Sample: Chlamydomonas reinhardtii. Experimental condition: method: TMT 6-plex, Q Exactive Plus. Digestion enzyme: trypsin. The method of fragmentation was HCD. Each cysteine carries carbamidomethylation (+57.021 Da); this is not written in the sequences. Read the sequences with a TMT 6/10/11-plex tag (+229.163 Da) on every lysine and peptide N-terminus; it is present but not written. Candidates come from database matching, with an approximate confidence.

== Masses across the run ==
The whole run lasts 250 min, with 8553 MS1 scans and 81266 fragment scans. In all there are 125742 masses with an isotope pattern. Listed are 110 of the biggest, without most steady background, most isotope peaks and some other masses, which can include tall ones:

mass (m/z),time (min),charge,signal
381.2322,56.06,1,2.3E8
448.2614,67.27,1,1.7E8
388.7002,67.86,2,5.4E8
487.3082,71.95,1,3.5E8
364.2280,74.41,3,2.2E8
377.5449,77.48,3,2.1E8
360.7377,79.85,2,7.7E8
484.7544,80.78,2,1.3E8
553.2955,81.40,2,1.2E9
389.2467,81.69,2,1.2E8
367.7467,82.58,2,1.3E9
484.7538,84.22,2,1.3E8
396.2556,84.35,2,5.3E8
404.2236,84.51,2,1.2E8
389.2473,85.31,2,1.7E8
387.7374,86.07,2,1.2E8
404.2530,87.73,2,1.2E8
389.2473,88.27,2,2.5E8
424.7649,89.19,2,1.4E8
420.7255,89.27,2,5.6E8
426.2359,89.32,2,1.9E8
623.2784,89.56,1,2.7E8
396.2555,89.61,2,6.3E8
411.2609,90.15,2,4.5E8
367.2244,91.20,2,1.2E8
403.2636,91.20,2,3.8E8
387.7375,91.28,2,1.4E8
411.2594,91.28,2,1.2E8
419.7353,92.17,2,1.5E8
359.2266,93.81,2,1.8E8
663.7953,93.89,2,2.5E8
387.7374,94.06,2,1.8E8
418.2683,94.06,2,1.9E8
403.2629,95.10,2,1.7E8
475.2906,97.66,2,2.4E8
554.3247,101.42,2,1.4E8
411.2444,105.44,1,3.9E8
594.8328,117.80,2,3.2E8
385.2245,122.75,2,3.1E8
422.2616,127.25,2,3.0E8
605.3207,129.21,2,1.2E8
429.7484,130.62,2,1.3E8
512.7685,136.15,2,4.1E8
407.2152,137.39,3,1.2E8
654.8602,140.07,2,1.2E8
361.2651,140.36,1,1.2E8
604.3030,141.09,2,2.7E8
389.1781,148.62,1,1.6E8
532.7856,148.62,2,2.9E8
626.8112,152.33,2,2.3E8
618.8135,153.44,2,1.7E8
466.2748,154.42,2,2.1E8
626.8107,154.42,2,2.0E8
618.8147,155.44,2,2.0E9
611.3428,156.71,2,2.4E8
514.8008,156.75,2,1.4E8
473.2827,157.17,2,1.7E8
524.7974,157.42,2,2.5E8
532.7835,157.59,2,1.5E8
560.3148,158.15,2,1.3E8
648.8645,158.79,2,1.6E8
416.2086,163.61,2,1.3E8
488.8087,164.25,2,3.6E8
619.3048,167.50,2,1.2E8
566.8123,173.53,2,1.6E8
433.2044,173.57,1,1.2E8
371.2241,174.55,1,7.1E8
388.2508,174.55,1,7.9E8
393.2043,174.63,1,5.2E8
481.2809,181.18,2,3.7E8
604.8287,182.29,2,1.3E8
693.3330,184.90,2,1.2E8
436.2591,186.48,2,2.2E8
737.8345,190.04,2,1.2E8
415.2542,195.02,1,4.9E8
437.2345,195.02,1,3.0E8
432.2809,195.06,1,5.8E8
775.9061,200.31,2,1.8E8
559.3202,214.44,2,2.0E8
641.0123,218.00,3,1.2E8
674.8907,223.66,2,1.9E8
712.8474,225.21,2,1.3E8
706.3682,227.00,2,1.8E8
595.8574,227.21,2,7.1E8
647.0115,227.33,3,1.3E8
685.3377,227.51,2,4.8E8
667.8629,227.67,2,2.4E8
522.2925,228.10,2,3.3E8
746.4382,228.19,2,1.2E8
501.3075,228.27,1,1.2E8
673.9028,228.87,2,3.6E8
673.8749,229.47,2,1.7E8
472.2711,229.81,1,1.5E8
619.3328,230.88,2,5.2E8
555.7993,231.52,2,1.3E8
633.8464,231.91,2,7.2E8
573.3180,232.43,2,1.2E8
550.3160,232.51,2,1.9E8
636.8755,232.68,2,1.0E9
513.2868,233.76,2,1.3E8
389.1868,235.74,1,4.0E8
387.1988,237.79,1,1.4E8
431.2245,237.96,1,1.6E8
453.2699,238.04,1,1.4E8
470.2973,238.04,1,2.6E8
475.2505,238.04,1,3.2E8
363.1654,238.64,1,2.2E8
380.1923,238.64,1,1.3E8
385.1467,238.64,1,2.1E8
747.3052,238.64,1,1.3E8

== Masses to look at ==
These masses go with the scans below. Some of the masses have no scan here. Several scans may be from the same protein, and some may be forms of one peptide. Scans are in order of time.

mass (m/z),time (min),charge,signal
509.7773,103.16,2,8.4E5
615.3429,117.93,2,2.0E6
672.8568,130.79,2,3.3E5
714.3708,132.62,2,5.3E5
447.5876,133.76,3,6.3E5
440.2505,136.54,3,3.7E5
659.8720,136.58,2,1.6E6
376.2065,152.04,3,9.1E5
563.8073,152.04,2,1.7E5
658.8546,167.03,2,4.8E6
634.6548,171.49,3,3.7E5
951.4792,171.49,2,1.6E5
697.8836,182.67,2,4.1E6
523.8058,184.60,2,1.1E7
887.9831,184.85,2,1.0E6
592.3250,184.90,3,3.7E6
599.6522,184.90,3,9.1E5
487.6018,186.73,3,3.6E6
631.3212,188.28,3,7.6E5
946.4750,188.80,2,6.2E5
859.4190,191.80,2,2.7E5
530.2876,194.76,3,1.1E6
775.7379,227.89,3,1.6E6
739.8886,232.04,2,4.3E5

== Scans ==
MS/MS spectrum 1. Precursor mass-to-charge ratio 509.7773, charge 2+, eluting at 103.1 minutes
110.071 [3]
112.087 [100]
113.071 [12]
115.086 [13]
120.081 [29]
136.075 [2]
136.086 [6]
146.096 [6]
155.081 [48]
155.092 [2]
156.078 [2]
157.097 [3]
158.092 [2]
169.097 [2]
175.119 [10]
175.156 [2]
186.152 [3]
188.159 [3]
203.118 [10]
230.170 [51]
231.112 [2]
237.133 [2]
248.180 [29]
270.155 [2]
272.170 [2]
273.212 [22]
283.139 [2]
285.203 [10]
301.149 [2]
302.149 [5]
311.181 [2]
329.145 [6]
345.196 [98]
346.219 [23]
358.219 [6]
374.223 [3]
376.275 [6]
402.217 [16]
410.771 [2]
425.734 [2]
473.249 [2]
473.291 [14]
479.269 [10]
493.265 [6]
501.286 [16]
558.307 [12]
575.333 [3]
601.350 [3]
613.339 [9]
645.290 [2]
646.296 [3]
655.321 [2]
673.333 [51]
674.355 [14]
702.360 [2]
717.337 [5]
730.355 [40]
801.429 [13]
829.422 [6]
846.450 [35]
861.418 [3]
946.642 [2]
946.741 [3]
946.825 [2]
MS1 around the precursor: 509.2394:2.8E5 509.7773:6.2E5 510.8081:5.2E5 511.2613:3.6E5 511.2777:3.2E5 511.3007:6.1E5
Putative peptide: no confident match

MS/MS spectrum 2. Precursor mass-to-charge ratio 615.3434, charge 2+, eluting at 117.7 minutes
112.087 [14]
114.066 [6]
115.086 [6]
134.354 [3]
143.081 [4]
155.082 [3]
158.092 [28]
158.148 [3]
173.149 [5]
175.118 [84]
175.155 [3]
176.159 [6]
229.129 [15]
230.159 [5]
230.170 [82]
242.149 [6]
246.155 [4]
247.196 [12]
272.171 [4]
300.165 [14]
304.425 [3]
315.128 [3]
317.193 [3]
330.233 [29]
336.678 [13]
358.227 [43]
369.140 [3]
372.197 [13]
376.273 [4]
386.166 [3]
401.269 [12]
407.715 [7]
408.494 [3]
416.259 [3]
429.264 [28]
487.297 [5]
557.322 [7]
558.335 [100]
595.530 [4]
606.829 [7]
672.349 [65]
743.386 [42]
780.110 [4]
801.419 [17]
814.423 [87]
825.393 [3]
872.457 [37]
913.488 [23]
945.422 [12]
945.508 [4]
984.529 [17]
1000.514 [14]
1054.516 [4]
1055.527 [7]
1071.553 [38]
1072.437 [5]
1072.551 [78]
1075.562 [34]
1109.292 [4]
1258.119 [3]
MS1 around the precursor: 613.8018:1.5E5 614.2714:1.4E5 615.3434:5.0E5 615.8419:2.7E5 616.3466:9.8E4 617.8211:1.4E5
Putative peptide: QAQDAAVAAR (99%)
Source protein: non-specific serine/threonine protein kinase (CHLRE_01g001800v5, A0A2K3E4Q7)
Peaks accounted for: 112.09 = immonium R-NH3 | 115.09 = internal AA-CO | 143.08 = internal AA | 158.09 = y_1-NH3 | 175.12 = y_1 | 229.13 = y_2-NH3 | 230.17 = whole tag | 242.15 = internal AAV | 246.16 = y_2 | 300.17 = y_3-NH3 | 315.13 = internal AQD | 317.19 = y_3 | 330.23 = a_1 | 358.23 = b_1 | 386.17 = internal AQDA | 401.27 = a_2 | 416.26 = y_4 | 429.26 = b_2 | 487.30 = y_5 | 557.32 = b_3 | 558.34 = y_6 | 606.83 = precursor-NH3++ | 672.35 = b_4 | 743.39 = b_5 | 801.42 = y_8 | 814.42 = b_6 | 872.46 = y_9 | 913.49 = b_7 | 984.53 = b_8

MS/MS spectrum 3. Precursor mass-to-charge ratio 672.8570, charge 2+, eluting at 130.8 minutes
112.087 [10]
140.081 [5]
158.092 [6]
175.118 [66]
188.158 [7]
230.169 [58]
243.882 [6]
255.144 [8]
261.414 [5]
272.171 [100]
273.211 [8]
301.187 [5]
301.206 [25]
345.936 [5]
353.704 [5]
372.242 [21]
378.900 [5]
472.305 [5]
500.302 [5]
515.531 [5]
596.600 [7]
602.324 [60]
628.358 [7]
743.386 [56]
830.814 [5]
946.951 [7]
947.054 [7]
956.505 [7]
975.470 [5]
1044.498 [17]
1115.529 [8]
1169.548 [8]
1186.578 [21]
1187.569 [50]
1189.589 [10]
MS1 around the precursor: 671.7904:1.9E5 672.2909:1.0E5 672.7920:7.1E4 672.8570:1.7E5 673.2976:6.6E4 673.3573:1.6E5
Putative peptide: AAQQDVGGVDR (90%)
Source protein: SH2 domain-containing protein (CHLRE_12g489150v5, A0A2K3D274)
Peaks accounted for: 112.09 = immonium R-NH3 | 158.09 = y_1-NH3 | 175.12 = y_1 | 230.17 = whole tag | 273.21 = a_1 | 301.21 = b_1 | 372.24 = b_2 | 472.31 = a_3 | 500.30 = b_3 | 602.32 = y_6 | 628.36 = b_4 | 743.39 = b_5 | 956.51 = b_8 | 1044.50 = y_10

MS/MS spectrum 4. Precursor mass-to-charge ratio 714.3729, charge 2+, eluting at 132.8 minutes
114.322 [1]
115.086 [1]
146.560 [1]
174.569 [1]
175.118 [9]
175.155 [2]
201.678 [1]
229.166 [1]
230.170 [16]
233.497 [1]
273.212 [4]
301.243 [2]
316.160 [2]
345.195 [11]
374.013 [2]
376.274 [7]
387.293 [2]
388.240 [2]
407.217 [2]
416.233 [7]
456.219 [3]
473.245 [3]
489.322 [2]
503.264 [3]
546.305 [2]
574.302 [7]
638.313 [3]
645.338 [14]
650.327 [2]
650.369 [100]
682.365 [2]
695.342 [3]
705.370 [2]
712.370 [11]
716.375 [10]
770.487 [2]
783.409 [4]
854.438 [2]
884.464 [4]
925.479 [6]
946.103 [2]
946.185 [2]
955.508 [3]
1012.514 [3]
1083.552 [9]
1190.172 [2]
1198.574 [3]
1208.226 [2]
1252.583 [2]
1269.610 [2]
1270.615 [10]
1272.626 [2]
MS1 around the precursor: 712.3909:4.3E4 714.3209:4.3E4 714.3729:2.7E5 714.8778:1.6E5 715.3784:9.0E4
Putative peptide: DASAAAPAAPSGGR (99%)
Source protein: TROVE domain-containing protein (CHLRE_17g726850v5, A0A2K3CQP7)
Peaks accounted for: 175.12 = y_1 | 230.17 = whole tag | 345.20 = b_1 | 388.24 = a_2 | 416.23 = b_2 | 456.22 = y_5-NH3 | 473.25 = y_5 | 503.26 = b_3 | 546.31 = a_4 | 574.30 = b_4 | 645.34 = b_5 | 695.34 = y_8-NH3 | 705.37 = precursor-H2O++ | 712.37 = y_8 | 716.38 = b_6 | 783.41 = y_9 | 854.44 = y_10 | 884.46 = b_8 | 925.48 = y_11 | 955.51 = b_9 | 1012.51 = y_12 | 1083.55 = y_13

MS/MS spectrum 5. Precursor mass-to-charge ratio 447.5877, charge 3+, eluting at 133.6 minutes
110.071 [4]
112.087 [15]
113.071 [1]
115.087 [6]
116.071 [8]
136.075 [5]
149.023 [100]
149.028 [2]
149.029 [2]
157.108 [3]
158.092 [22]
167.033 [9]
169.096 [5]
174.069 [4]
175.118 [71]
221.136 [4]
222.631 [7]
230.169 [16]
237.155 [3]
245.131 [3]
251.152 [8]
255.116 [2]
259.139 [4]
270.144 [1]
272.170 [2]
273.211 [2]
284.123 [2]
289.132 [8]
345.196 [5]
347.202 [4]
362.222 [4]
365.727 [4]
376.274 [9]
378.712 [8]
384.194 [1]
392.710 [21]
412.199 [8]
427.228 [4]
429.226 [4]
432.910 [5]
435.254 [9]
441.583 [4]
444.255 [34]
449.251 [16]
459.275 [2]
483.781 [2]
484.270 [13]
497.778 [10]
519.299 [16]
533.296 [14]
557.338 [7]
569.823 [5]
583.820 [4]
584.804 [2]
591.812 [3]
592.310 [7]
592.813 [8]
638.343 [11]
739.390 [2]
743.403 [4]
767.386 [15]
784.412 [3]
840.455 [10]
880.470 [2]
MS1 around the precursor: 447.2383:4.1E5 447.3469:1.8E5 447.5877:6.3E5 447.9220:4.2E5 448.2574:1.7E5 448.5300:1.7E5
Putative peptide: DRPGELPATR (99%)
Source protein: Uncharacterized protein (CHLRE_04g224250v5, A0A2K3DUG8)
Peaks accounted for: 112.09 = immonium R-NH3 | 157.11 = y_1-H2O | 158.09 = y_1-NH3 | 169.10 = internal PA | 175.12 = y_1 | 222.63 = y_4++ | 230.17 = whole tag | 251.15 = b_2++ | 259.14 = y_2-NH3 | 270.14 = internal PAT | 284.12 = internal PGE | 345.20 = b_1 | 347.20 = y_3 | 384.19 = b_5-NH3++ | 392.71 = b_5++ | 427.23 = y_4-NH3 | 441.58 = precursor-H2O+++ | 444.26 = y_4 | 449.25 = b_6++ | 484.27 = b_2-NH3 | 497.78 = b_7++ | 533.30 = b_8++ | 557.34 = y_5 | 583.82 = b_9++ | 638.34 = b_4-NH3 | 743.40 = y_7 | 767.39 = b_5-NH3 | 784.41 = b_5 | 840.46 = y_8 | 880.47 = b_6-NH3

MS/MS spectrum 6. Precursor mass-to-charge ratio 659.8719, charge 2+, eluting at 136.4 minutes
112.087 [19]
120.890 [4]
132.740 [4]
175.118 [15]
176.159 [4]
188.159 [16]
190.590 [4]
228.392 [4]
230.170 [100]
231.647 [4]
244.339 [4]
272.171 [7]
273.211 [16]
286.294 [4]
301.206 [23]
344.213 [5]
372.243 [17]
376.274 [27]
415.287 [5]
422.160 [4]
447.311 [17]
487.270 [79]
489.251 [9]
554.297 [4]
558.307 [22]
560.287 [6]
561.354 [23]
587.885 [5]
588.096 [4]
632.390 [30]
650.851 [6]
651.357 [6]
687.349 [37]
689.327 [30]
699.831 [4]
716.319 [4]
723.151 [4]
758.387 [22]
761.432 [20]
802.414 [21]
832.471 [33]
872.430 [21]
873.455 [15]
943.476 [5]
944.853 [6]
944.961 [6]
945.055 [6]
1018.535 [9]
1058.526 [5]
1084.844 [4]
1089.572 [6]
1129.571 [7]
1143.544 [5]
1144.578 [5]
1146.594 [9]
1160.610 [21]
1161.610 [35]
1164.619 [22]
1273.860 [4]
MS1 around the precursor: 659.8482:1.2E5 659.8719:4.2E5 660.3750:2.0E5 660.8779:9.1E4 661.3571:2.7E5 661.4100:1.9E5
Putative peptide: AADAEANAK (99%)
Source protein: non-specific serine/threonine protein kinase (CHLRE_01g001800v5, A0A2K3E4Q7)
Peaks accounted for: 230.17 = whole tag | 273.21 = a_1 | 301.21 = b_1 | 372.24 = b_2 | 376.27 = y_1 | 447.31 = y_2 | 487.27 = b_3 | 558.31 = b_4 | 561.35 = y_3 | 632.39 = y_4 | 651.36 = precursor-NH3++ | 687.35 = b_5 | 758.39 = b_6 | 761.43 = y_5 | 832.47 = y_6 | 872.43 = b_7 | 1018.54 = y_8

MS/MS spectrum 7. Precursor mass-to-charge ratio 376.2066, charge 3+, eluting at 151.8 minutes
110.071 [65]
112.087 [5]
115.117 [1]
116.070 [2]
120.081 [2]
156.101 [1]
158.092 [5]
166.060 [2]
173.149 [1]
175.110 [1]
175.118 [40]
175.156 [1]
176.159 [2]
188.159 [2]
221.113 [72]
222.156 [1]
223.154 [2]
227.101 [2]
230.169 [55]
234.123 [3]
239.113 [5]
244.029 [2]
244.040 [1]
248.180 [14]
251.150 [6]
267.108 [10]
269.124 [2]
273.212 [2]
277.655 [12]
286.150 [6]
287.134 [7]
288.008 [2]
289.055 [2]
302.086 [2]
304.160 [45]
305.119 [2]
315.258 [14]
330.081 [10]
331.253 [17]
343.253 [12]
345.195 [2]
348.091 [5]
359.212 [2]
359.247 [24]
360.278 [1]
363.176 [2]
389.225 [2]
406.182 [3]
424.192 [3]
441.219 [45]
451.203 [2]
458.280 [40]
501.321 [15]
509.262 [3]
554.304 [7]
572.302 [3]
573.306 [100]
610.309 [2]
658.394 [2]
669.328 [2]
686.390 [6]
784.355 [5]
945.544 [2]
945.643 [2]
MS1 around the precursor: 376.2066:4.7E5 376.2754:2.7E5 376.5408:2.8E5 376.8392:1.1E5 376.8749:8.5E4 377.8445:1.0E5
Putative peptide: IDDLHER (99%)
Source protein: SH2 domain-containing protein (CHLRE_12g489150v5, A0A2K3D274)
Peaks accounted for: 110.07 = immonium H | 112.09 = immonium R-NH3 | 158.09 = y_1-NH3 | 175.12 = y_1 | 221.11 = y_3++ | 223.15 = internal LH-CO | 230.17 = whole tag | 239.11 = internal HE-CO | 251.15 = internal LH | 267.11 = internal HE | 277.66 = y_4++ | 286.15 = y_2-H2O | 287.13 = y_2-NH3 | 304.16 = y_2 | 315.26 = a_1 | 343.25 = b_1 | 424.19 = y_3-NH3 | 441.22 = y_3 | 458.28 = b_2 | 554.30 = y_4 | 573.31 = b_3 | 658.39 = a_4 | 669.33 = y_5 | 686.39 = b_4 | 784.36 = y_6

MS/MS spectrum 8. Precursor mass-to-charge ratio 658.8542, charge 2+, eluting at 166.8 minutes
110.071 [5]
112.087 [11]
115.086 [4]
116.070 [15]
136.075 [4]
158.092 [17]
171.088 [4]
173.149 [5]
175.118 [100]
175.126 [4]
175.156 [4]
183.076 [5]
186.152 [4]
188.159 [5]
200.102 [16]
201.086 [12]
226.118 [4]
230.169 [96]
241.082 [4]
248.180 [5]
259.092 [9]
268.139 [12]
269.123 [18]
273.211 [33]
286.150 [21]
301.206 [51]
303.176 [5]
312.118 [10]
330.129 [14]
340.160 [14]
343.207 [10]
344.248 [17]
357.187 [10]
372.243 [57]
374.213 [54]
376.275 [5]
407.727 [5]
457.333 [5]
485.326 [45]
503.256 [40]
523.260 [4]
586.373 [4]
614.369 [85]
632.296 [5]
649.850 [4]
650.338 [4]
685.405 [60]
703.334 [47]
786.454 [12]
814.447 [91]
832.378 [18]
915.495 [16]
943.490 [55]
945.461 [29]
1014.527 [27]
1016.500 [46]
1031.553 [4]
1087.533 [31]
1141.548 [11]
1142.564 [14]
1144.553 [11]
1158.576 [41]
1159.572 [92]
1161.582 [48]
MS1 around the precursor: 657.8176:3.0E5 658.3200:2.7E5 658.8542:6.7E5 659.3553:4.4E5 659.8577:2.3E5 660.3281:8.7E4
Putative peptide: AALEAEEAQR (99%)
Source protein: Uncharacterized protein (CHLRE_04g224250v5, A0A2K3DUG8)
Peaks accounted for: 112.09 = immonium R-NH3 | 158.09 = y_1-NH3 | 175.12 = y_1 | 183.08 = internal EA-H2O | 200.10 = internal AQ | 201.09 = internal EA | 230.17 = whole tag | 241.08 = internal EE-H2O | 259.09 = internal EE | 273.21 = a_1 | 286.15 = y_2-NH3 | 301.21 = b_1 | 303.18 = y_2 | 312.12 = internal EAE-H2O | 330.13 = internal EAE | 344.25 = a_2 | 357.19 = y_3-NH3 | 372.24 = b_2 | 374.21 = y_3 | 457.33 = a_3 | 485.33 = b_3 | 503.26 = y_4 | 586.37 = a_4 | 614.37 = b_4 | 632.30 = y_5 | 649.85 = precursor-H2O++ | 650.34 = precursor-NH3++ | 685.41 = b_5 | 703.33 = y_6 | 786.45 = a_6 | 814.45 = b_6 | 832.38 = y_7 | 915.50 = a_7 | 943.49 = b_7 | 945.46 = y_8 | 1014.53 = b_8 | 1016.50 = y_9

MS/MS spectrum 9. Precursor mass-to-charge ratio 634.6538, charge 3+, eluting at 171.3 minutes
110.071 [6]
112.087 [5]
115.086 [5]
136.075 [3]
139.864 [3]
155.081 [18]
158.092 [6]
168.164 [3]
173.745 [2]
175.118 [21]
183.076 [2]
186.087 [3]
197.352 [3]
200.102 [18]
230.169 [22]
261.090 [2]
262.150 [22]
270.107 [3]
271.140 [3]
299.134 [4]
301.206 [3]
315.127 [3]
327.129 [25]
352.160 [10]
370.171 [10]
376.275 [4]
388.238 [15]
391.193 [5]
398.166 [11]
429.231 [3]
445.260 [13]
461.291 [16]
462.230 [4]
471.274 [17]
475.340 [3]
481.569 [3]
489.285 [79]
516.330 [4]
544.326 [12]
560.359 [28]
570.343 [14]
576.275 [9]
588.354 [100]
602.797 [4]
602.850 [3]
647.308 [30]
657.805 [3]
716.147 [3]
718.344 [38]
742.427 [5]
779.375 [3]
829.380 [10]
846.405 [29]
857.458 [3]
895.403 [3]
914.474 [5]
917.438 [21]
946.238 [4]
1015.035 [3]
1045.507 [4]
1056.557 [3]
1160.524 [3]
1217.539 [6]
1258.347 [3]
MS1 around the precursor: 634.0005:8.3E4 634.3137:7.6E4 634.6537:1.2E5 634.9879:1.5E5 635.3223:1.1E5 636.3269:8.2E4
Putative peptide: ASTVPGN[+0.9840]GAAQAANAESR (99%)
Source protein: SH2 domain-containing protein (CHLRE_12g489150v5, A0A2K3D274)
Peaks accounted for: 112.09 = immonium R-NH3 | 155.08 = internal PG | 158.09 = y_1-NH3 | 175.12 = y_1 | 186.09 = internal AN | 200.10 = internal AQ | 230.17 = whole tag | 262.15 = y_2 | 270.11 = internal PGN[+0.9840] | 271.14 = internal AAQ | 301.21 = b_1 | 315.13 = internal NAE | 327.13 = internal PGN[+0.9840]G | 388.24 = b_2 | 391.19 = y_3 | 398.17 = internal PGN[+0.9840]GA | 461.29 = a_3 | 462.23 = y_4 | 471.27 = b_3-H2O | 489.29 = b_3 | 560.36 = a_4 | 570.34 = b_4-H2O | 576.28 = y_5 | 588.35 = b_4 | 647.31 = y_6 | 657.81 = y_14++ | 718.34 = y_7 | 742.43 = b_6 | 829.38 = y_8-NH3 | 846.41 = y_8 | 857.46 = b_7 | 914.47 = b_8 | 917.44 = y_9 | 1045.51 = y_11 | 1056.56 = b_10 | 1160.52 = y_12 | 1217.54 = y_13

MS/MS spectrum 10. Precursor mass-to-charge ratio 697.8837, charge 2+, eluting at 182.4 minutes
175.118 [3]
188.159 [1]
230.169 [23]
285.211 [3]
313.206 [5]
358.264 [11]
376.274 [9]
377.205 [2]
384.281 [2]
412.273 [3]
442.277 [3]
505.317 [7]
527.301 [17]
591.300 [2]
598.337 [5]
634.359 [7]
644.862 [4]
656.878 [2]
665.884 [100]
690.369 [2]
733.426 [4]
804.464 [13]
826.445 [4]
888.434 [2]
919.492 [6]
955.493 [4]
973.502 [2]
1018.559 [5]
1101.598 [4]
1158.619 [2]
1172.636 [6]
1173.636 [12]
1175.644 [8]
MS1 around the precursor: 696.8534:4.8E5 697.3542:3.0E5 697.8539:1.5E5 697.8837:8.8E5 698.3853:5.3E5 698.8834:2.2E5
Putative peptide: M[+15.9949]VDAVEEK (99%)
Source protein: Uncharacterized protein (CHLRE_04g224250v5, A0A2K3DUG8)
Peaks accounted for: 230.17 = whole tag | 358.26 = y_1-H2O | 376.27 = y_1 | 377.21 = b_1 | 412.27 = b_2-CH4SO | 505.32 = y_2 | 527.30 = b_3-CH4SO | 591.30 = b_3 | 598.34 = b_4-CH4SO | 634.36 = y_3 | 665.88 = precursor-CH4SO++ | 733.43 = y_4 | 804.46 = y_5 | 826.45 = b_6-CH4SO | 919.49 = y_6 | 955.49 = b_7-CH4SO | 1018.56 = y_7

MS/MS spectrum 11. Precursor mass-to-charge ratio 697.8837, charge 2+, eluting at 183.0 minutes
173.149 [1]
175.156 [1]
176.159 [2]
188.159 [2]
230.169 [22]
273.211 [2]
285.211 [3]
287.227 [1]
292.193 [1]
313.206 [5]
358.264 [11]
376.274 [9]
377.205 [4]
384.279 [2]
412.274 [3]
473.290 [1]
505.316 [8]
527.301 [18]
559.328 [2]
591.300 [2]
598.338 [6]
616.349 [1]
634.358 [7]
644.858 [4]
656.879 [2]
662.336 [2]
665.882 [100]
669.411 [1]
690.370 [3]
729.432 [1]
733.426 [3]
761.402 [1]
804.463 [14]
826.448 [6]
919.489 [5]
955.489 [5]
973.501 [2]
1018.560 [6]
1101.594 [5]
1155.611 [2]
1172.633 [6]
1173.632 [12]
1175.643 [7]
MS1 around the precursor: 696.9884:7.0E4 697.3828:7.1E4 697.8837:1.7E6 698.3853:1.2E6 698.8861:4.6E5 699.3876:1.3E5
The same precursor as scan 10. Shared peaks include scan 10's b_3, y_1, y_2, y_3, y_4, y_5, y_6 and y_7.
Putative peptide: M[+15.9949]VDAVEEK (99%)
Source protein: Uncharacterized protein (CHLRE_04g224250v5, A0A2K3DUG8)
Peaks accounted for: 230.17 = whole tag | 358.26 = y_1-H2O | 376.27 = y_1 | 377.21 = b_1 | 412.27 = b_2-CH4SO | 505.32 = y_2 | 527.30 = b_3-CH4SO | 591.30 = b_3 | 598.34 = b_4-CH4SO | 616.35 = y_3-H2O | 634.36 = y_3 | 662.34 = b_4 | 665.88 = precursor-CH4SO++ | 733.43 = y_4 | 761.40 = b_5 | 804.46 = y_5 | 826.45 = b_6-CH4SO | 919.49 = y_6 | 955.49 = b_7-CH4SO | 1018.56 = y_7

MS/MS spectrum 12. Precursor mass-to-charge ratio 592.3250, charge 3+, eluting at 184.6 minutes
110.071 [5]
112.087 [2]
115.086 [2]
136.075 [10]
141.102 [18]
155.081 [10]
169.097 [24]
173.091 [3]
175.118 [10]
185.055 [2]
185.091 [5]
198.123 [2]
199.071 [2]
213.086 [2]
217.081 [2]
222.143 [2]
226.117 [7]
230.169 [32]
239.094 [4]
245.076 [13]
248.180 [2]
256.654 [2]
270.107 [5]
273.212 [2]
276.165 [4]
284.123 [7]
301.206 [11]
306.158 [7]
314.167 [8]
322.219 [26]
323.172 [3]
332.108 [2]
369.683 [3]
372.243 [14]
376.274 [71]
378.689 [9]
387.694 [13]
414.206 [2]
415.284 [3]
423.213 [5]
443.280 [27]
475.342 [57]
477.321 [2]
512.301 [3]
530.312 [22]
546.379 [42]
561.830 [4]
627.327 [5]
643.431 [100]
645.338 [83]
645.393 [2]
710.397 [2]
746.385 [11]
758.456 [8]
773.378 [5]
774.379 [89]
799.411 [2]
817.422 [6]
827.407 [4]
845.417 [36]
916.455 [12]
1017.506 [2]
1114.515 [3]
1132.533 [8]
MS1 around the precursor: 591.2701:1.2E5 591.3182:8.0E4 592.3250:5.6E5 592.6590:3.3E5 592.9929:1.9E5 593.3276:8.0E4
Putative peptide: AAASDEAATDPAVK (99%)
Source protein: TROVE domain-containing protein (CHLRE_17g726850v5, A0A2K3CQP7)
Peaks accounted for: 141.10 = internal PA-CO | 155.08 = internal AT-H2O | 169.10 = internal PA | 173.09 = internal AT | 185.09 = internal DP-CO | 199.07 = internal TD-H2O | 213.09 = internal DP | 217.08 = internal TD | 230.17 = whole tag | 245.08 = internal DE | 273.21 = a_1 | 284.12 = internal DPA | 301.21 = b_1 | 322.22 = y_4++ | 332.11 = internal SDE | 372.24 = b_2 | 376.27 = y_1 | 415.28 = a_3 | 443.28 = b_3 | 475.34 = y_2 | 512.30 = b_4-H2O | 530.31 = b_4 | 546.38 = y_3 | 627.33 = b_5-H2O | 643.43 = y_4 | 645.34 = b_5 | 746.39 = a_6 | 758.46 = y_5 | 774.38 = b_6 | 817.42 = a_7 | 827.41 = b_7-H2O | 845.42 = b_7 | 916.46 = b_8 | 1017.51 = b_9 | 1114.52 = b_10-H2O | 1132.53 = b_10

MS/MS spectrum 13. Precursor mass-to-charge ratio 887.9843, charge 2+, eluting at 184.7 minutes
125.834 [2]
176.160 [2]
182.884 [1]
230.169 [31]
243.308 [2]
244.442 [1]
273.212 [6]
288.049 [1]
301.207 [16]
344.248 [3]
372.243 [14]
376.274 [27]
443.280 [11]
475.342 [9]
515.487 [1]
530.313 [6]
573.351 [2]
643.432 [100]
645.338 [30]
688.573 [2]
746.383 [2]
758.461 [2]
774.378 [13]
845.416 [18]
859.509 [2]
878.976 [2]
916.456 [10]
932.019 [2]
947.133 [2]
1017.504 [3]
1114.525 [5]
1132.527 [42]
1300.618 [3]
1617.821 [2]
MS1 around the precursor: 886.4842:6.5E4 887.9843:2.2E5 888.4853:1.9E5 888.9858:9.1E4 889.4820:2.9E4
The same neutral mass as scan 12, in a different charge state and at about the same time. Shared peaks include scan 12's b_7, b_8, b_9, b_10, y_1, y_2, y_4 and y_5.
Putative peptide: AAASDEAATDPAVK (99%)
Source protein: TROVE domain-containing protein (CHLRE_17g726850v5, A0A2K3CQP7)
Peaks accounted for: 230.17 = whole tag | 273.21 = a_1 | 301.21 = b_1 | 344.25 = a_2 | 372.24 = b_2 | 376.27 = y_1 | 443.28 = b_3 | 475.34 = y_2 | 530.31 = b_4 | 643.43 = y_4 | 645.34 = b_5 | 746.38 = a_6 | 758.46 = y_5 | 774.38 = b_6 | 845.42 = b_7 | 859.51 = y_6 | 878.98 = precursor-H2O++ | 916.46 = b_8 | 1017.50 = b_9 | 1114.53 = b_10-H2O | 1132.53 = b_10 | 1300.62 = b_12

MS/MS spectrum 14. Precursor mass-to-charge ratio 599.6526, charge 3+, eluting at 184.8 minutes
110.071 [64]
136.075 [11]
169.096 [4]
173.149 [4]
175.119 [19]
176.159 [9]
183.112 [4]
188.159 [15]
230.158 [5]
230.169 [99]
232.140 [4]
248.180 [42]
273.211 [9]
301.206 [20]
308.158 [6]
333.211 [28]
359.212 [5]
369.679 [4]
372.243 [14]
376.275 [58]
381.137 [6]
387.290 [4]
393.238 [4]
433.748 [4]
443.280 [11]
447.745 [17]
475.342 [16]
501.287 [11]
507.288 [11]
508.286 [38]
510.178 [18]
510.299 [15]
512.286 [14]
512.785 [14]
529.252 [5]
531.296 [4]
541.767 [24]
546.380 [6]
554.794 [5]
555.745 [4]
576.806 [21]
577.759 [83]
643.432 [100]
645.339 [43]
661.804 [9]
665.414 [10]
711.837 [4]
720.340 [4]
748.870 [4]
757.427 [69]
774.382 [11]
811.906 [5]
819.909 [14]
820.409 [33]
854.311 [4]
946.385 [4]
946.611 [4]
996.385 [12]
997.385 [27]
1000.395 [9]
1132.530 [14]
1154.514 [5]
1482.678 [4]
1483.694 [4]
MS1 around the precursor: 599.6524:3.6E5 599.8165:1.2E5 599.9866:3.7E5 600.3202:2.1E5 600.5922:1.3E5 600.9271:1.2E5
Compared with scan 13, this peptide measures about 21.98 Da heavier. The peaks in common include that scan's b_1, b_2, b_3, b_5, b_6, y_1, y_2 and y_4. Shifted by that mass: that scan's b_10 to 1154.51.
Putative peptide: AAASDEAATDPAVK plus a sodium ion in place of a proton (+21.982 Da), site not determined (90%)
Source protein: TROVE domain-containing protein (CHLRE_17g726850v5, A0A2K3CQP7)
Peaks accounted for: 230.17 = whole tag | 273.21 = a_1 | 301.21 = b_1 | 372.24 = b_2 | 376.28 = y_1 | 381.14 = internal AATD[+21.9819] | 443.28 = b_3 | 475.34 = y_2 | 512.29 = y_8++ | 512.79 = y_8++ isotope | 546.38 = y_3 | 576.81 = y_9++ | 643.43 = y_4 | 645.34 = b_5 | 748.87 = y_13++ | 774.38 = b_6 | 1154.51 = b_10

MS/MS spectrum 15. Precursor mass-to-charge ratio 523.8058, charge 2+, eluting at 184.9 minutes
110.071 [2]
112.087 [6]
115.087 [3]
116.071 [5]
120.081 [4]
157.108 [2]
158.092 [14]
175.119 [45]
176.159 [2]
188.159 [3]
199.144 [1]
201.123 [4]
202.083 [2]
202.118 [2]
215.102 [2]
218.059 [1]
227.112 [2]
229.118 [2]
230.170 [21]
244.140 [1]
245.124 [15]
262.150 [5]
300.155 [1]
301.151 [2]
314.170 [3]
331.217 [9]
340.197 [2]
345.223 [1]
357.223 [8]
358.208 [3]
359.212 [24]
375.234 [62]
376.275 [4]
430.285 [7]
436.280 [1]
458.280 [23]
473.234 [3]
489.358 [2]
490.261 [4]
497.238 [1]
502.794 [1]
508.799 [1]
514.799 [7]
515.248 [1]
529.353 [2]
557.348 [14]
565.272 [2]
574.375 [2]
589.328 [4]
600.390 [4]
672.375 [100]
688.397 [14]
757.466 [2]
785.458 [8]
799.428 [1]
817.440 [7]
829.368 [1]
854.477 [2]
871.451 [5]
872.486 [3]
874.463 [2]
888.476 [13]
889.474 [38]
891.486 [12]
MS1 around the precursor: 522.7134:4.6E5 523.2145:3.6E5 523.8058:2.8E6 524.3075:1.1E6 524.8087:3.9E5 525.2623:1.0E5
Putative peptide: EVVDISR (99%)
Source protein: TROVE domain-containing protein (CHLRE_17g726850v5, A0A2K3CQP7)
Peaks accounted for: 112.09 = immonium R-NH3 | 157.11 = y_1-H2O | 158.09 = y_1-NH3 | 175.12 = y_1 | 199.14 = internal VV | 201.12 = internal IS | 215.10 = internal VD | 229.12 = internal DI | 230.17 = whole tag | 244.14 = y_2-H2O | 245.12 = y_2-NH3 | 262.15 = y_2 | 314.17 = internal VVD | 331.22 = a_1 | 357.22 = y_3-H2O | 358.21 = y_3-NH3 | 359.21 = b_1 | 375.23 = y_3 | 430.29 = a_2 | 458.28 = b_2 | 473.23 = y_4-NH3 | 490.26 = y_4 | 514.80 = precursor-H2O++ | 529.35 = a_3 | 557.35 = b_3 | 589.33 = y_5 | 672.38 = b_4 | 688.40 = y_6 | 757.47 = a_5 | 785.46 = b_5 | 854.48 = b_6-H2O | 872.49 = b_6

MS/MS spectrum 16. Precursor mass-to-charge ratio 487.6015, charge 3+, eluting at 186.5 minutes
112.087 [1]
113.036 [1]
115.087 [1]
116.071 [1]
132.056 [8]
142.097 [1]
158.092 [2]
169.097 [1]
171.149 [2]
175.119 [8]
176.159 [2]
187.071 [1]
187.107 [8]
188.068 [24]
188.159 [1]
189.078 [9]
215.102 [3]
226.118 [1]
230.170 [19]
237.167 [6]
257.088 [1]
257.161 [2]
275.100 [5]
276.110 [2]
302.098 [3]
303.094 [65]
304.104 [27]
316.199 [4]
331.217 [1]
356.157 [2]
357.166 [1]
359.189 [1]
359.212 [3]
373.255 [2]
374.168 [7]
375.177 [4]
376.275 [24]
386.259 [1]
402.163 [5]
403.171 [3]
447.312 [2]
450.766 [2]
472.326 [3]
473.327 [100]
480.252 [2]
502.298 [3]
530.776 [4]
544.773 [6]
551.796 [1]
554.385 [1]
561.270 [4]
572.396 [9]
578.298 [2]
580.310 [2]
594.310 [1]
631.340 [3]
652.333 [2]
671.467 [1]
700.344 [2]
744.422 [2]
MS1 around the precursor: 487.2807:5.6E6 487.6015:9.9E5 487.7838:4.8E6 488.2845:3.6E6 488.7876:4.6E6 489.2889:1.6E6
Putative peptide: ESDRLEEVVR (90%)
Source protein: TROVE domain-containing protein (CHLRE_17g726850v5, A0A2K3CQP7)
Peaks accounted for: 112.09 = immonium R-NH3 | 158.09 = y_1-NH3 | 175.12 = y_1 | 230.17 = whole tag | 257.16 = y_2-NH3 | 331.22 = a_1 | 359.19 = b_4++ | 359.21 = b_1 | 373.26 = y_3 | 450.77 = y_7++ | 480.25 = b_6++ | 502.30 = y_4 | 544.77 = b_7++ | 551.80 = y_9++ | 561.27 = b_3 | 594.31 = b_8++ | 631.34 = y_5 | 700.34 = b_4-NH3 | 744.42 = y_6

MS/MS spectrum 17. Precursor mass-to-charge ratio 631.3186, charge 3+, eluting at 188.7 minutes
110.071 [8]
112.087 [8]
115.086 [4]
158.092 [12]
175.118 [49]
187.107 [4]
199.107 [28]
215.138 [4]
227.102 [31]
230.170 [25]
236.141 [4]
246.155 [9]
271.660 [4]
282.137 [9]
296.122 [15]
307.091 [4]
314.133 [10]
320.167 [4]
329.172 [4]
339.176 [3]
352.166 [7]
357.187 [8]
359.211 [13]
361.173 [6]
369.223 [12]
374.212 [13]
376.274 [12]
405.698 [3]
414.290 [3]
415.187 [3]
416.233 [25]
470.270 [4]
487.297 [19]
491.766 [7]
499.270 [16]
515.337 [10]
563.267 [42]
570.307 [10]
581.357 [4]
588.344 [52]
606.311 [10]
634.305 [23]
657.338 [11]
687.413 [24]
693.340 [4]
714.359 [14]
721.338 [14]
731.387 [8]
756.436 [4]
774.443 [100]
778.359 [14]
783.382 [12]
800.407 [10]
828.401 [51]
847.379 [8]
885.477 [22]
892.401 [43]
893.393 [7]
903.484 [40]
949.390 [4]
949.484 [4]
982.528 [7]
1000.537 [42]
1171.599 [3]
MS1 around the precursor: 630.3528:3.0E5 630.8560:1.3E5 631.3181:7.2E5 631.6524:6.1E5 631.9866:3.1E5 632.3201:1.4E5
Putative peptide: EGM[+15.9949]ASGNPESVTLQAR (99%)
Source protein: Uncharacterized protein (CHLRE_14g625500v5, A0A2K3CYA2)
Peaks accounted for: 112.09 = immonium R-NH3 | 158.09 = y_1-NH3 | 175.12 = y_1 | 187.11 = internal SV | 199.11 = internal PE-CO | 215.14 = internal TL | 227.10 = internal PE | 230.17 = whole tag | 246.16 = y_2 | 296.12 = internal PES-H2O | 314.13 = internal PES | 357.19 = y_3-NH3 | 359.21 = b_1 | 374.21 = y_3 | 416.23 = b_2 | 470.27 = y_4-NH3 | 487.30 = y_4 | 491.77 = y_9-H2O++ | 499.27 = b_3-CH4SO | 563.27 = b_3 | 570.31 = b_4-CH4SO | 588.34 = y_5 | 606.31 = a_4 | 634.31 = b_4 | 657.34 = b_5-CH4SO | 687.41 = y_6 | 693.34 = a_5 | 714.36 = b_6-CH4SO | 721.34 = b_5 | 756.44 = y_7-H2O | 774.44 = y_7 | 778.36 = b_6 | 828.40 = b_7-CH4SO | 885.48 = y_8-H2O | 892.40 = b_7 | 903.48 = y_8 | 982.53 = y_9-H2O | 1000.54 = y_9 | 1171.60 = y_11

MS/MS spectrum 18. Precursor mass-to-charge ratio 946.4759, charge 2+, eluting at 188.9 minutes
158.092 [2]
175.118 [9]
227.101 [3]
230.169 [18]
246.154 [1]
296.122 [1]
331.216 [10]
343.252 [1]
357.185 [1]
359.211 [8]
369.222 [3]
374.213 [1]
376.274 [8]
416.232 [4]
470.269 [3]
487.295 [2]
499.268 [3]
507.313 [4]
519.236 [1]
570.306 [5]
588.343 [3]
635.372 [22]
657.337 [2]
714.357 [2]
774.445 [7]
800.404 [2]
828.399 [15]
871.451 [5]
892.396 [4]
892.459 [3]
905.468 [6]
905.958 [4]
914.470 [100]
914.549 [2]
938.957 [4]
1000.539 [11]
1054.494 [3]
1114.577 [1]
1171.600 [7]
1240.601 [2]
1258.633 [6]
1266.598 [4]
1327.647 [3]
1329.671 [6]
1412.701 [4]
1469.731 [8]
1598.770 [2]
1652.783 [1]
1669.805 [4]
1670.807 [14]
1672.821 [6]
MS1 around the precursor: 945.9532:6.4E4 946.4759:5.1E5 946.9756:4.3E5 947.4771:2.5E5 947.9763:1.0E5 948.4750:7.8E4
The same neutral mass as scan 17, in a different charge state and at about the same time. Recurring here: that scan's y_1, y_2, y_3, y_4, y_5, y_7, y_9 and y_11.
Putative peptide: EGM[+15.9949]ASGNPESVTLQAR (99%)
Source protein: Uncharacterized protein (CHLRE_14g625500v5, A0A2K3CYA2)
Peaks accounted for: 158.09 = y_1-NH3 | 175.12 = y_1 | 230.17 = whole tag | 246.15 = y_2 | 331.22 = a_1 | 357.19 = y_3-NH3 | 359.21 = b_1 | 374.21 = y_3 | 416.23 = b_2 | 470.27 = y_4-NH3 | 487.30 = y_4 | 499.27 = b_3-CH4SO | 570.31 = b_4-CH4SO | 588.34 = y_5 | 657.34 = b_5-CH4SO | 714.36 = b_6-CH4SO | 774.45 = y_7 | 828.40 = b_7-CH4SO | 892.40 = b_7 | 914.47 = precursor-CH4SO++ | 1000.54 = y_9 | 1054.49 = b_9-CH4SO | 1114.58 = y_10 | 1171.60 = y_11 | 1240.60 = b_11-CH4SO | 1258.63 = y_12 | 1329.67 = y_13 | 1412.70 = y_14-CH4SO | 1469.73 = y_15-CH4SO

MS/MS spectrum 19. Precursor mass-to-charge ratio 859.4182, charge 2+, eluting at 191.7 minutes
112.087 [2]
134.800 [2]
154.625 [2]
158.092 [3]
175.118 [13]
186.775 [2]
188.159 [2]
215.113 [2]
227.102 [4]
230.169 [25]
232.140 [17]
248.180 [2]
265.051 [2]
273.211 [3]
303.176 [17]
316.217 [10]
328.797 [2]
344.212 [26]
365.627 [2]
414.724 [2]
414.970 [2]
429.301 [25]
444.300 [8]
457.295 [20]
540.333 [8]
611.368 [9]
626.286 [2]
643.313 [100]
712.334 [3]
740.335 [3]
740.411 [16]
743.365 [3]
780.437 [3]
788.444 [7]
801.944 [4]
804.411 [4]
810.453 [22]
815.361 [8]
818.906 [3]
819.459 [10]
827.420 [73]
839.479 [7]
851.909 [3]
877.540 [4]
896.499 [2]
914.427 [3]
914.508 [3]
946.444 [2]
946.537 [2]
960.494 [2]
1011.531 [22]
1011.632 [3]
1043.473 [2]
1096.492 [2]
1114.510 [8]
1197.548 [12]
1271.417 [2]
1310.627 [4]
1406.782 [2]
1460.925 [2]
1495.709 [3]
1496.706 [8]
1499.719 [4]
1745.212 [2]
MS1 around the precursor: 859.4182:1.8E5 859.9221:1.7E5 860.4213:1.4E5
Putative peptide: NIM[+15.9949]AEVGN[+0.9840]GGPEAGR (90%)
Source protein: non-specific serine/threonine protein kinase (CHLRE_01g001800v5, A0A2K3E4Q7)
Peaks accounted for: 112.09 = immonium R-NH3 | 158.09 = y_1-NH3 | 175.12 = y_1 | 215.11 = y_2-NH3 | 227.10 = internal PE | 230.17 = whole tag | 232.14 = y_2 | 303.18 = y_3 | 316.22 = a_1 | 344.21 = b_1 | 429.30 = a_2 | 457.30 = b_2 | 540.33 = b_3-CH4SO | 611.37 = b_4-CH4SO | 626.29 = y_7-NH3 | 643.31 = y_7 | 740.34 = y_8-H2O | 740.41 = b_5-CH4SO | 804.41 = b_5 | 815.36 = y_9 | 827.42 = precursor-CH4SO++ | 839.48 = b_6-CH4SO | 896.50 = b_7-CH4SO | 914.43 = y_10 | 960.49 = b_7 | 1011.53 = b_8-CH4SO | 1043.47 = y_11 | 1096.49 = y_12-H2O | 1114.51 = y_12 | 1197.55 = y_13-CH4SO | 1310.63 = y_14-CH4SO

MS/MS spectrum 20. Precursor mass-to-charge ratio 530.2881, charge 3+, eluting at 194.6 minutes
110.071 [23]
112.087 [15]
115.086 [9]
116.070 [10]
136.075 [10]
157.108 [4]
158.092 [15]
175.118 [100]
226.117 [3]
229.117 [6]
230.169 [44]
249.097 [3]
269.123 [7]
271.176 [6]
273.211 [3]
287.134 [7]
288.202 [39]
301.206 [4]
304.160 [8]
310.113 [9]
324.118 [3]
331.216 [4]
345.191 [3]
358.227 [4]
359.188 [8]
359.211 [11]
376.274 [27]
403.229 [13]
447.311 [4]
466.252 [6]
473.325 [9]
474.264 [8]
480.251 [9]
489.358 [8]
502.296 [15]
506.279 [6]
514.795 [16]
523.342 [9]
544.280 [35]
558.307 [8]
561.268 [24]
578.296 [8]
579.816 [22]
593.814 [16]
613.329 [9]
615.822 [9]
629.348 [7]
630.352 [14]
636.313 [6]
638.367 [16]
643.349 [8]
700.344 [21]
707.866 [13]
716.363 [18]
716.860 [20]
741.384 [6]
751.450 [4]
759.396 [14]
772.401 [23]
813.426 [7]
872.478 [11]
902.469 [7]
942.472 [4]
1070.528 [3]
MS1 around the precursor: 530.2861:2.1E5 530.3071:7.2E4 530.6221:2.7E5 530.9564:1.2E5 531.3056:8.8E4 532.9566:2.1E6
Putative peptide: ESDRLEQVVER (99%)
Source protein: a variant or close relative of TROVE domain-containing protein (CHLRE_17g726850v5, A0A2K3CQP7)
Peaks accounted for: 112.09 = immonium R-NH3 | 157.11 = y_1-H2O | 158.09 = y_1-NH3 | 175.12 = y_1 | 229.12 = internal VE | 230.17 = whole tag | 287.13 = y_2-NH3 | 304.16 = y_2 | 331.22 = a_1 | 359.19 = b_4++ | 359.21 = b_1 | 403.23 = y_3 | 480.25 = b_6++ | 502.30 = y_4 | 506.28 = y_8-NH3++ | 514.80 = y_8++ | 544.28 = b_7++ | 561.27 = b_3 | 593.81 = b_8++ | 613.33 = y_5-NH3 | 615.82 = y_10++ | 630.35 = y_5 | 643.35 = b_9++ | 700.34 = b_4-NH3 | 707.87 = b_10++ | 741.38 = y_6-H2O | 759.40 = y_6 | 813.43 = b_5-NH3 | 872.48 = y_7 | 942.47 = b_6-NH3 | 1070.53 = b_7-NH3

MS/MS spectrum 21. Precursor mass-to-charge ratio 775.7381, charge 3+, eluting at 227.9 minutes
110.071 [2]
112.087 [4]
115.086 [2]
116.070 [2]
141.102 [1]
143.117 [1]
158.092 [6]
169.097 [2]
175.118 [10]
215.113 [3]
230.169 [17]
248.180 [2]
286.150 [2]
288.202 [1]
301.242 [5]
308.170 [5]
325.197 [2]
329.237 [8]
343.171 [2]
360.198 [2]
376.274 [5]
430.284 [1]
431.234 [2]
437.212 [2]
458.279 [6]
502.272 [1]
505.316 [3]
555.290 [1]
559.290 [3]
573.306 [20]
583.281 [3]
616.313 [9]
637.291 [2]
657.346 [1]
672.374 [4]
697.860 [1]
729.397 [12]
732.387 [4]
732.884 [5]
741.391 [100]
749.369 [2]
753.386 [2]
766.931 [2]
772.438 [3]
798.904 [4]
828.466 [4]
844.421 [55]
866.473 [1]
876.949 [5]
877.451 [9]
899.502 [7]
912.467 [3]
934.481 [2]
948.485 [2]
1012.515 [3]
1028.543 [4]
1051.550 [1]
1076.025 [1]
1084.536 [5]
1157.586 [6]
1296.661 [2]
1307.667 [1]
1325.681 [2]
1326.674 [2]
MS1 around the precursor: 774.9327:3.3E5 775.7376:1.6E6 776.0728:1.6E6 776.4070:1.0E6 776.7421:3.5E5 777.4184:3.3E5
Putative peptide: VEDVGDPAREEAVLGGAAGAGR (99%)
Source protein: non-specific serine/threonine protein kinase (CHLRE_01g001800v5, A0A2K3E4Q7)
Peaks accounted for: 112.09 = immonium R-NH3 | 141.10 = internal PA-CO | 158.09 = y_1-NH3 | 169.10 = internal PA | 175.12 = y_1 | 215.11 = y_2-NH3 | 230.17 = whole tag | 286.15 = y_3-NH3 | 301.24 = a_1 | 325.20 = internal PAR | 329.24 = b_1 | 343.17 = y_4-NH3 | 360.20 = y_4 | 430.28 = a_2 | 431.23 = y_5 | 458.28 = b_2 | 502.27 = y_6 | 555.29 = b_3-H2O | 559.29 = y_7 | 573.31 = b_3 | 583.28 = internal PAREE | 616.31 = y_8 | 657.35 = y_14++ | 672.37 = b_4 | 729.40 = b_5 | 732.39 = y_16-H2O++ | 732.88 = y_16-NH3++ | 741.39 = y_16++ | 749.37 = b_12++ | 798.90 = b_13++ | 828.47 = y_10 | 844.42 = b_6 | 876.95 = y_19++ | 877.45 = y_19++ isotope | 899.50 = y_11 | 912.47 = b_16++ | 1012.52 = b_8 | 1028.54 = y_12 | 1157.59 = y_13 | 1296.66 = y_14-NH3

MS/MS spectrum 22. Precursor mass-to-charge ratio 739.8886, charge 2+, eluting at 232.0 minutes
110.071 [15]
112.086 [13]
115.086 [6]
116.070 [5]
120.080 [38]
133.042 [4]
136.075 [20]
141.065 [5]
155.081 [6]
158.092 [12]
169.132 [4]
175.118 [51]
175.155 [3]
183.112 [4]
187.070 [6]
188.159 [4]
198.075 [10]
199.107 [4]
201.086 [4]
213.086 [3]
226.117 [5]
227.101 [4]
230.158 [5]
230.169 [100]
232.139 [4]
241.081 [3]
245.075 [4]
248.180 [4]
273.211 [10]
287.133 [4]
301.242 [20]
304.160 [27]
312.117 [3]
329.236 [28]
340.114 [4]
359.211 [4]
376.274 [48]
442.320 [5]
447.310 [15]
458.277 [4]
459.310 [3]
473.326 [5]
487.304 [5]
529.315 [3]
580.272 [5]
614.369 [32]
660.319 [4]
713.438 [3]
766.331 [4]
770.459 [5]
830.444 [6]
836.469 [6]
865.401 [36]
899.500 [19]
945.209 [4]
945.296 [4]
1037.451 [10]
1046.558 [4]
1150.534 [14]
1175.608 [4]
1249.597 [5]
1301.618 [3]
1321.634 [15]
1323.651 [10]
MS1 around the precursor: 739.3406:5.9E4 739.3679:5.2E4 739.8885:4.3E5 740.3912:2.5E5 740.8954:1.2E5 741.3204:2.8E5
Putative peptide: VLGDVGEFQ[+0.9840]ER (99%)
Source protein: Uncharacterized protein (CHLRE_04g224250v5, A0A2K3DUG8)
Peaks accounted for: 112.09 = immonium R-NH3 | 120.08 = immonium F | 158.09 = y_1-NH3 | 175.12 = y_1 | 187.07 = internal GE | 230.17 = whole tag | 287.13 = y_2-NH3 | 301.24 = a_1 | 304.16 = y_2 | 329.24 = b_1 | 442.32 = b_2 | 580.27 = y_4 | 614.37 = b_4 | 713.44 = b_5 | 766.33 = y_6 | 770.46 = b_6 | 865.40 = y_7 | 899.50 = b_7 | 1037.45 = y_9 | 1046.56 = b_8 | 1150.53 = y_10 | 1175.61 = b_9

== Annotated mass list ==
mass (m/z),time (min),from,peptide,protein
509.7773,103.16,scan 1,unassigned,-
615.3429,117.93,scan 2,QAQDAAVAAR,non-specific serine/threonine protein kinase (A0A2K3E4Q7)
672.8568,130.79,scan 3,AAQQDVGGVDR,SH2 domain-containing protein (A0A2K3D274)
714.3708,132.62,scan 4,DASAAAPAAPSGGR,TROVE domain-containing protein (A0A2K3CQP7)
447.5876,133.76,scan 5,DRPGELPATR,Uncharacterized protein (A0A2K3DUG8)
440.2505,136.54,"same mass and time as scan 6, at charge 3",AADAEANAK,non-specific serine/threonine protein kinase (A0A2K3E4Q7)
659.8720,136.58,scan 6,AADAEANAK,non-specific serine/threonine protein kinase (A0A2K3E4Q7)
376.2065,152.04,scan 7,IDDLHER,SH2 domain-containing protein (A0A2K3D274)
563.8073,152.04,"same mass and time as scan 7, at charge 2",IDDLHER,SH2 domain-containing protein (A0A2K3D274)
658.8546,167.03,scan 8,AALEAEEAQR,Uncharacterized protein (A0A2K3DUG8)
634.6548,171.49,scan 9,ASTVPGN[+0.9840]GAAQAANAESR,SH2 domain-containing protein (A0A2K3D274)
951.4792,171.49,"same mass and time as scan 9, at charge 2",ASTVPGN[+0.9840]GAAQAANAESR,SH2 domain-containing protein (A0A2K3D274)
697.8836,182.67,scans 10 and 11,M[+15.9949]VDAVEEK,Uncharacterized protein (A0A2K3DUG8)
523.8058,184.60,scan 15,EVVDISR,TROVE domain-containing protein (A0A2K3CQP7)
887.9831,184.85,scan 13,AAASDEAATDPAVK,TROVE domain-containing protein (A0A2K3CQP7)
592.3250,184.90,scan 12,AAASDEAATDPAVK,TROVE domain-containing protein (A0A2K3CQP7)
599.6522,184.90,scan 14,"AAASDEAATDPAVK, carrying a sodium ion in place of a proton (+21.982 Da) at an undetermined site",TROVE domain-containing protein (A0A2K3CQP7)
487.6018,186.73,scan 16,ESDRLEEVVR,TROVE domain-containing protein (A0A2K3CQP7)
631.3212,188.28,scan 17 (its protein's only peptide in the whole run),EGM[+15.9949]ASGNPESVTLQAR,Uncharacterized protein (A0A2K3CYA2) (rests on one peptide)
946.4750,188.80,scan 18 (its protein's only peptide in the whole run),EGM[+15.9949]ASGNPESVTLQAR,Uncharacterized protein (A0A2K3CYA2) (rests on one peptide)
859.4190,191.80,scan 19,NIM[+15.9949]AEVGN[+0.9840]GGPEAGR,non-specific serine/threonine protein kinase (A0A2K3E4Q7)
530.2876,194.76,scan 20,ESDRLEQVVER,a variant or close relative of TROVE domain-containing protein (A0A2K3CQP7)
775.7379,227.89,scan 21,VEDVGDPAREEAVLGGAAGAGR,non-specific serine/threonine protein kinase (A0A2K3E4Q7)
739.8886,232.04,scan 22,VLGDVGEFQ[+0.9840]ER,Uncharacterized protein (A0A2K3DUG8)

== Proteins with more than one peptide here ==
- Scans 2, 6, 19 and 21: 4 peptides of non-specific serine/threonine protein kinase (CHLRE_01g001800v5, A0A2K3E4Q7). These scans cover residues 409-418, 440-448, 609-630 and 819-833 of its 1003 residues.
- Scans 3, 7 and 9: 3 peptides of SH2 domain-containing protein (CHLRE_12g489150v5, A0A2K3D274). These scans cover residues 348-358, 360-377 and 854-860 of its 919 residues.
- Scans 4, 12, 13, 14, 15, 16 and 20: 5 peptides of TROVE domain-containing protein (CHLRE_17g726850v5, A0A2K3CQP7) or of its close relatives.
- Scans 5, 8, 10, 11 and 22: 4 peptides of Uncharacterized protein (CHLRE_04g224250v5, A0A2K3DUG8). These scans cover residues 21-31, 234-243, 395-404 and 740-747 of its 976 residues.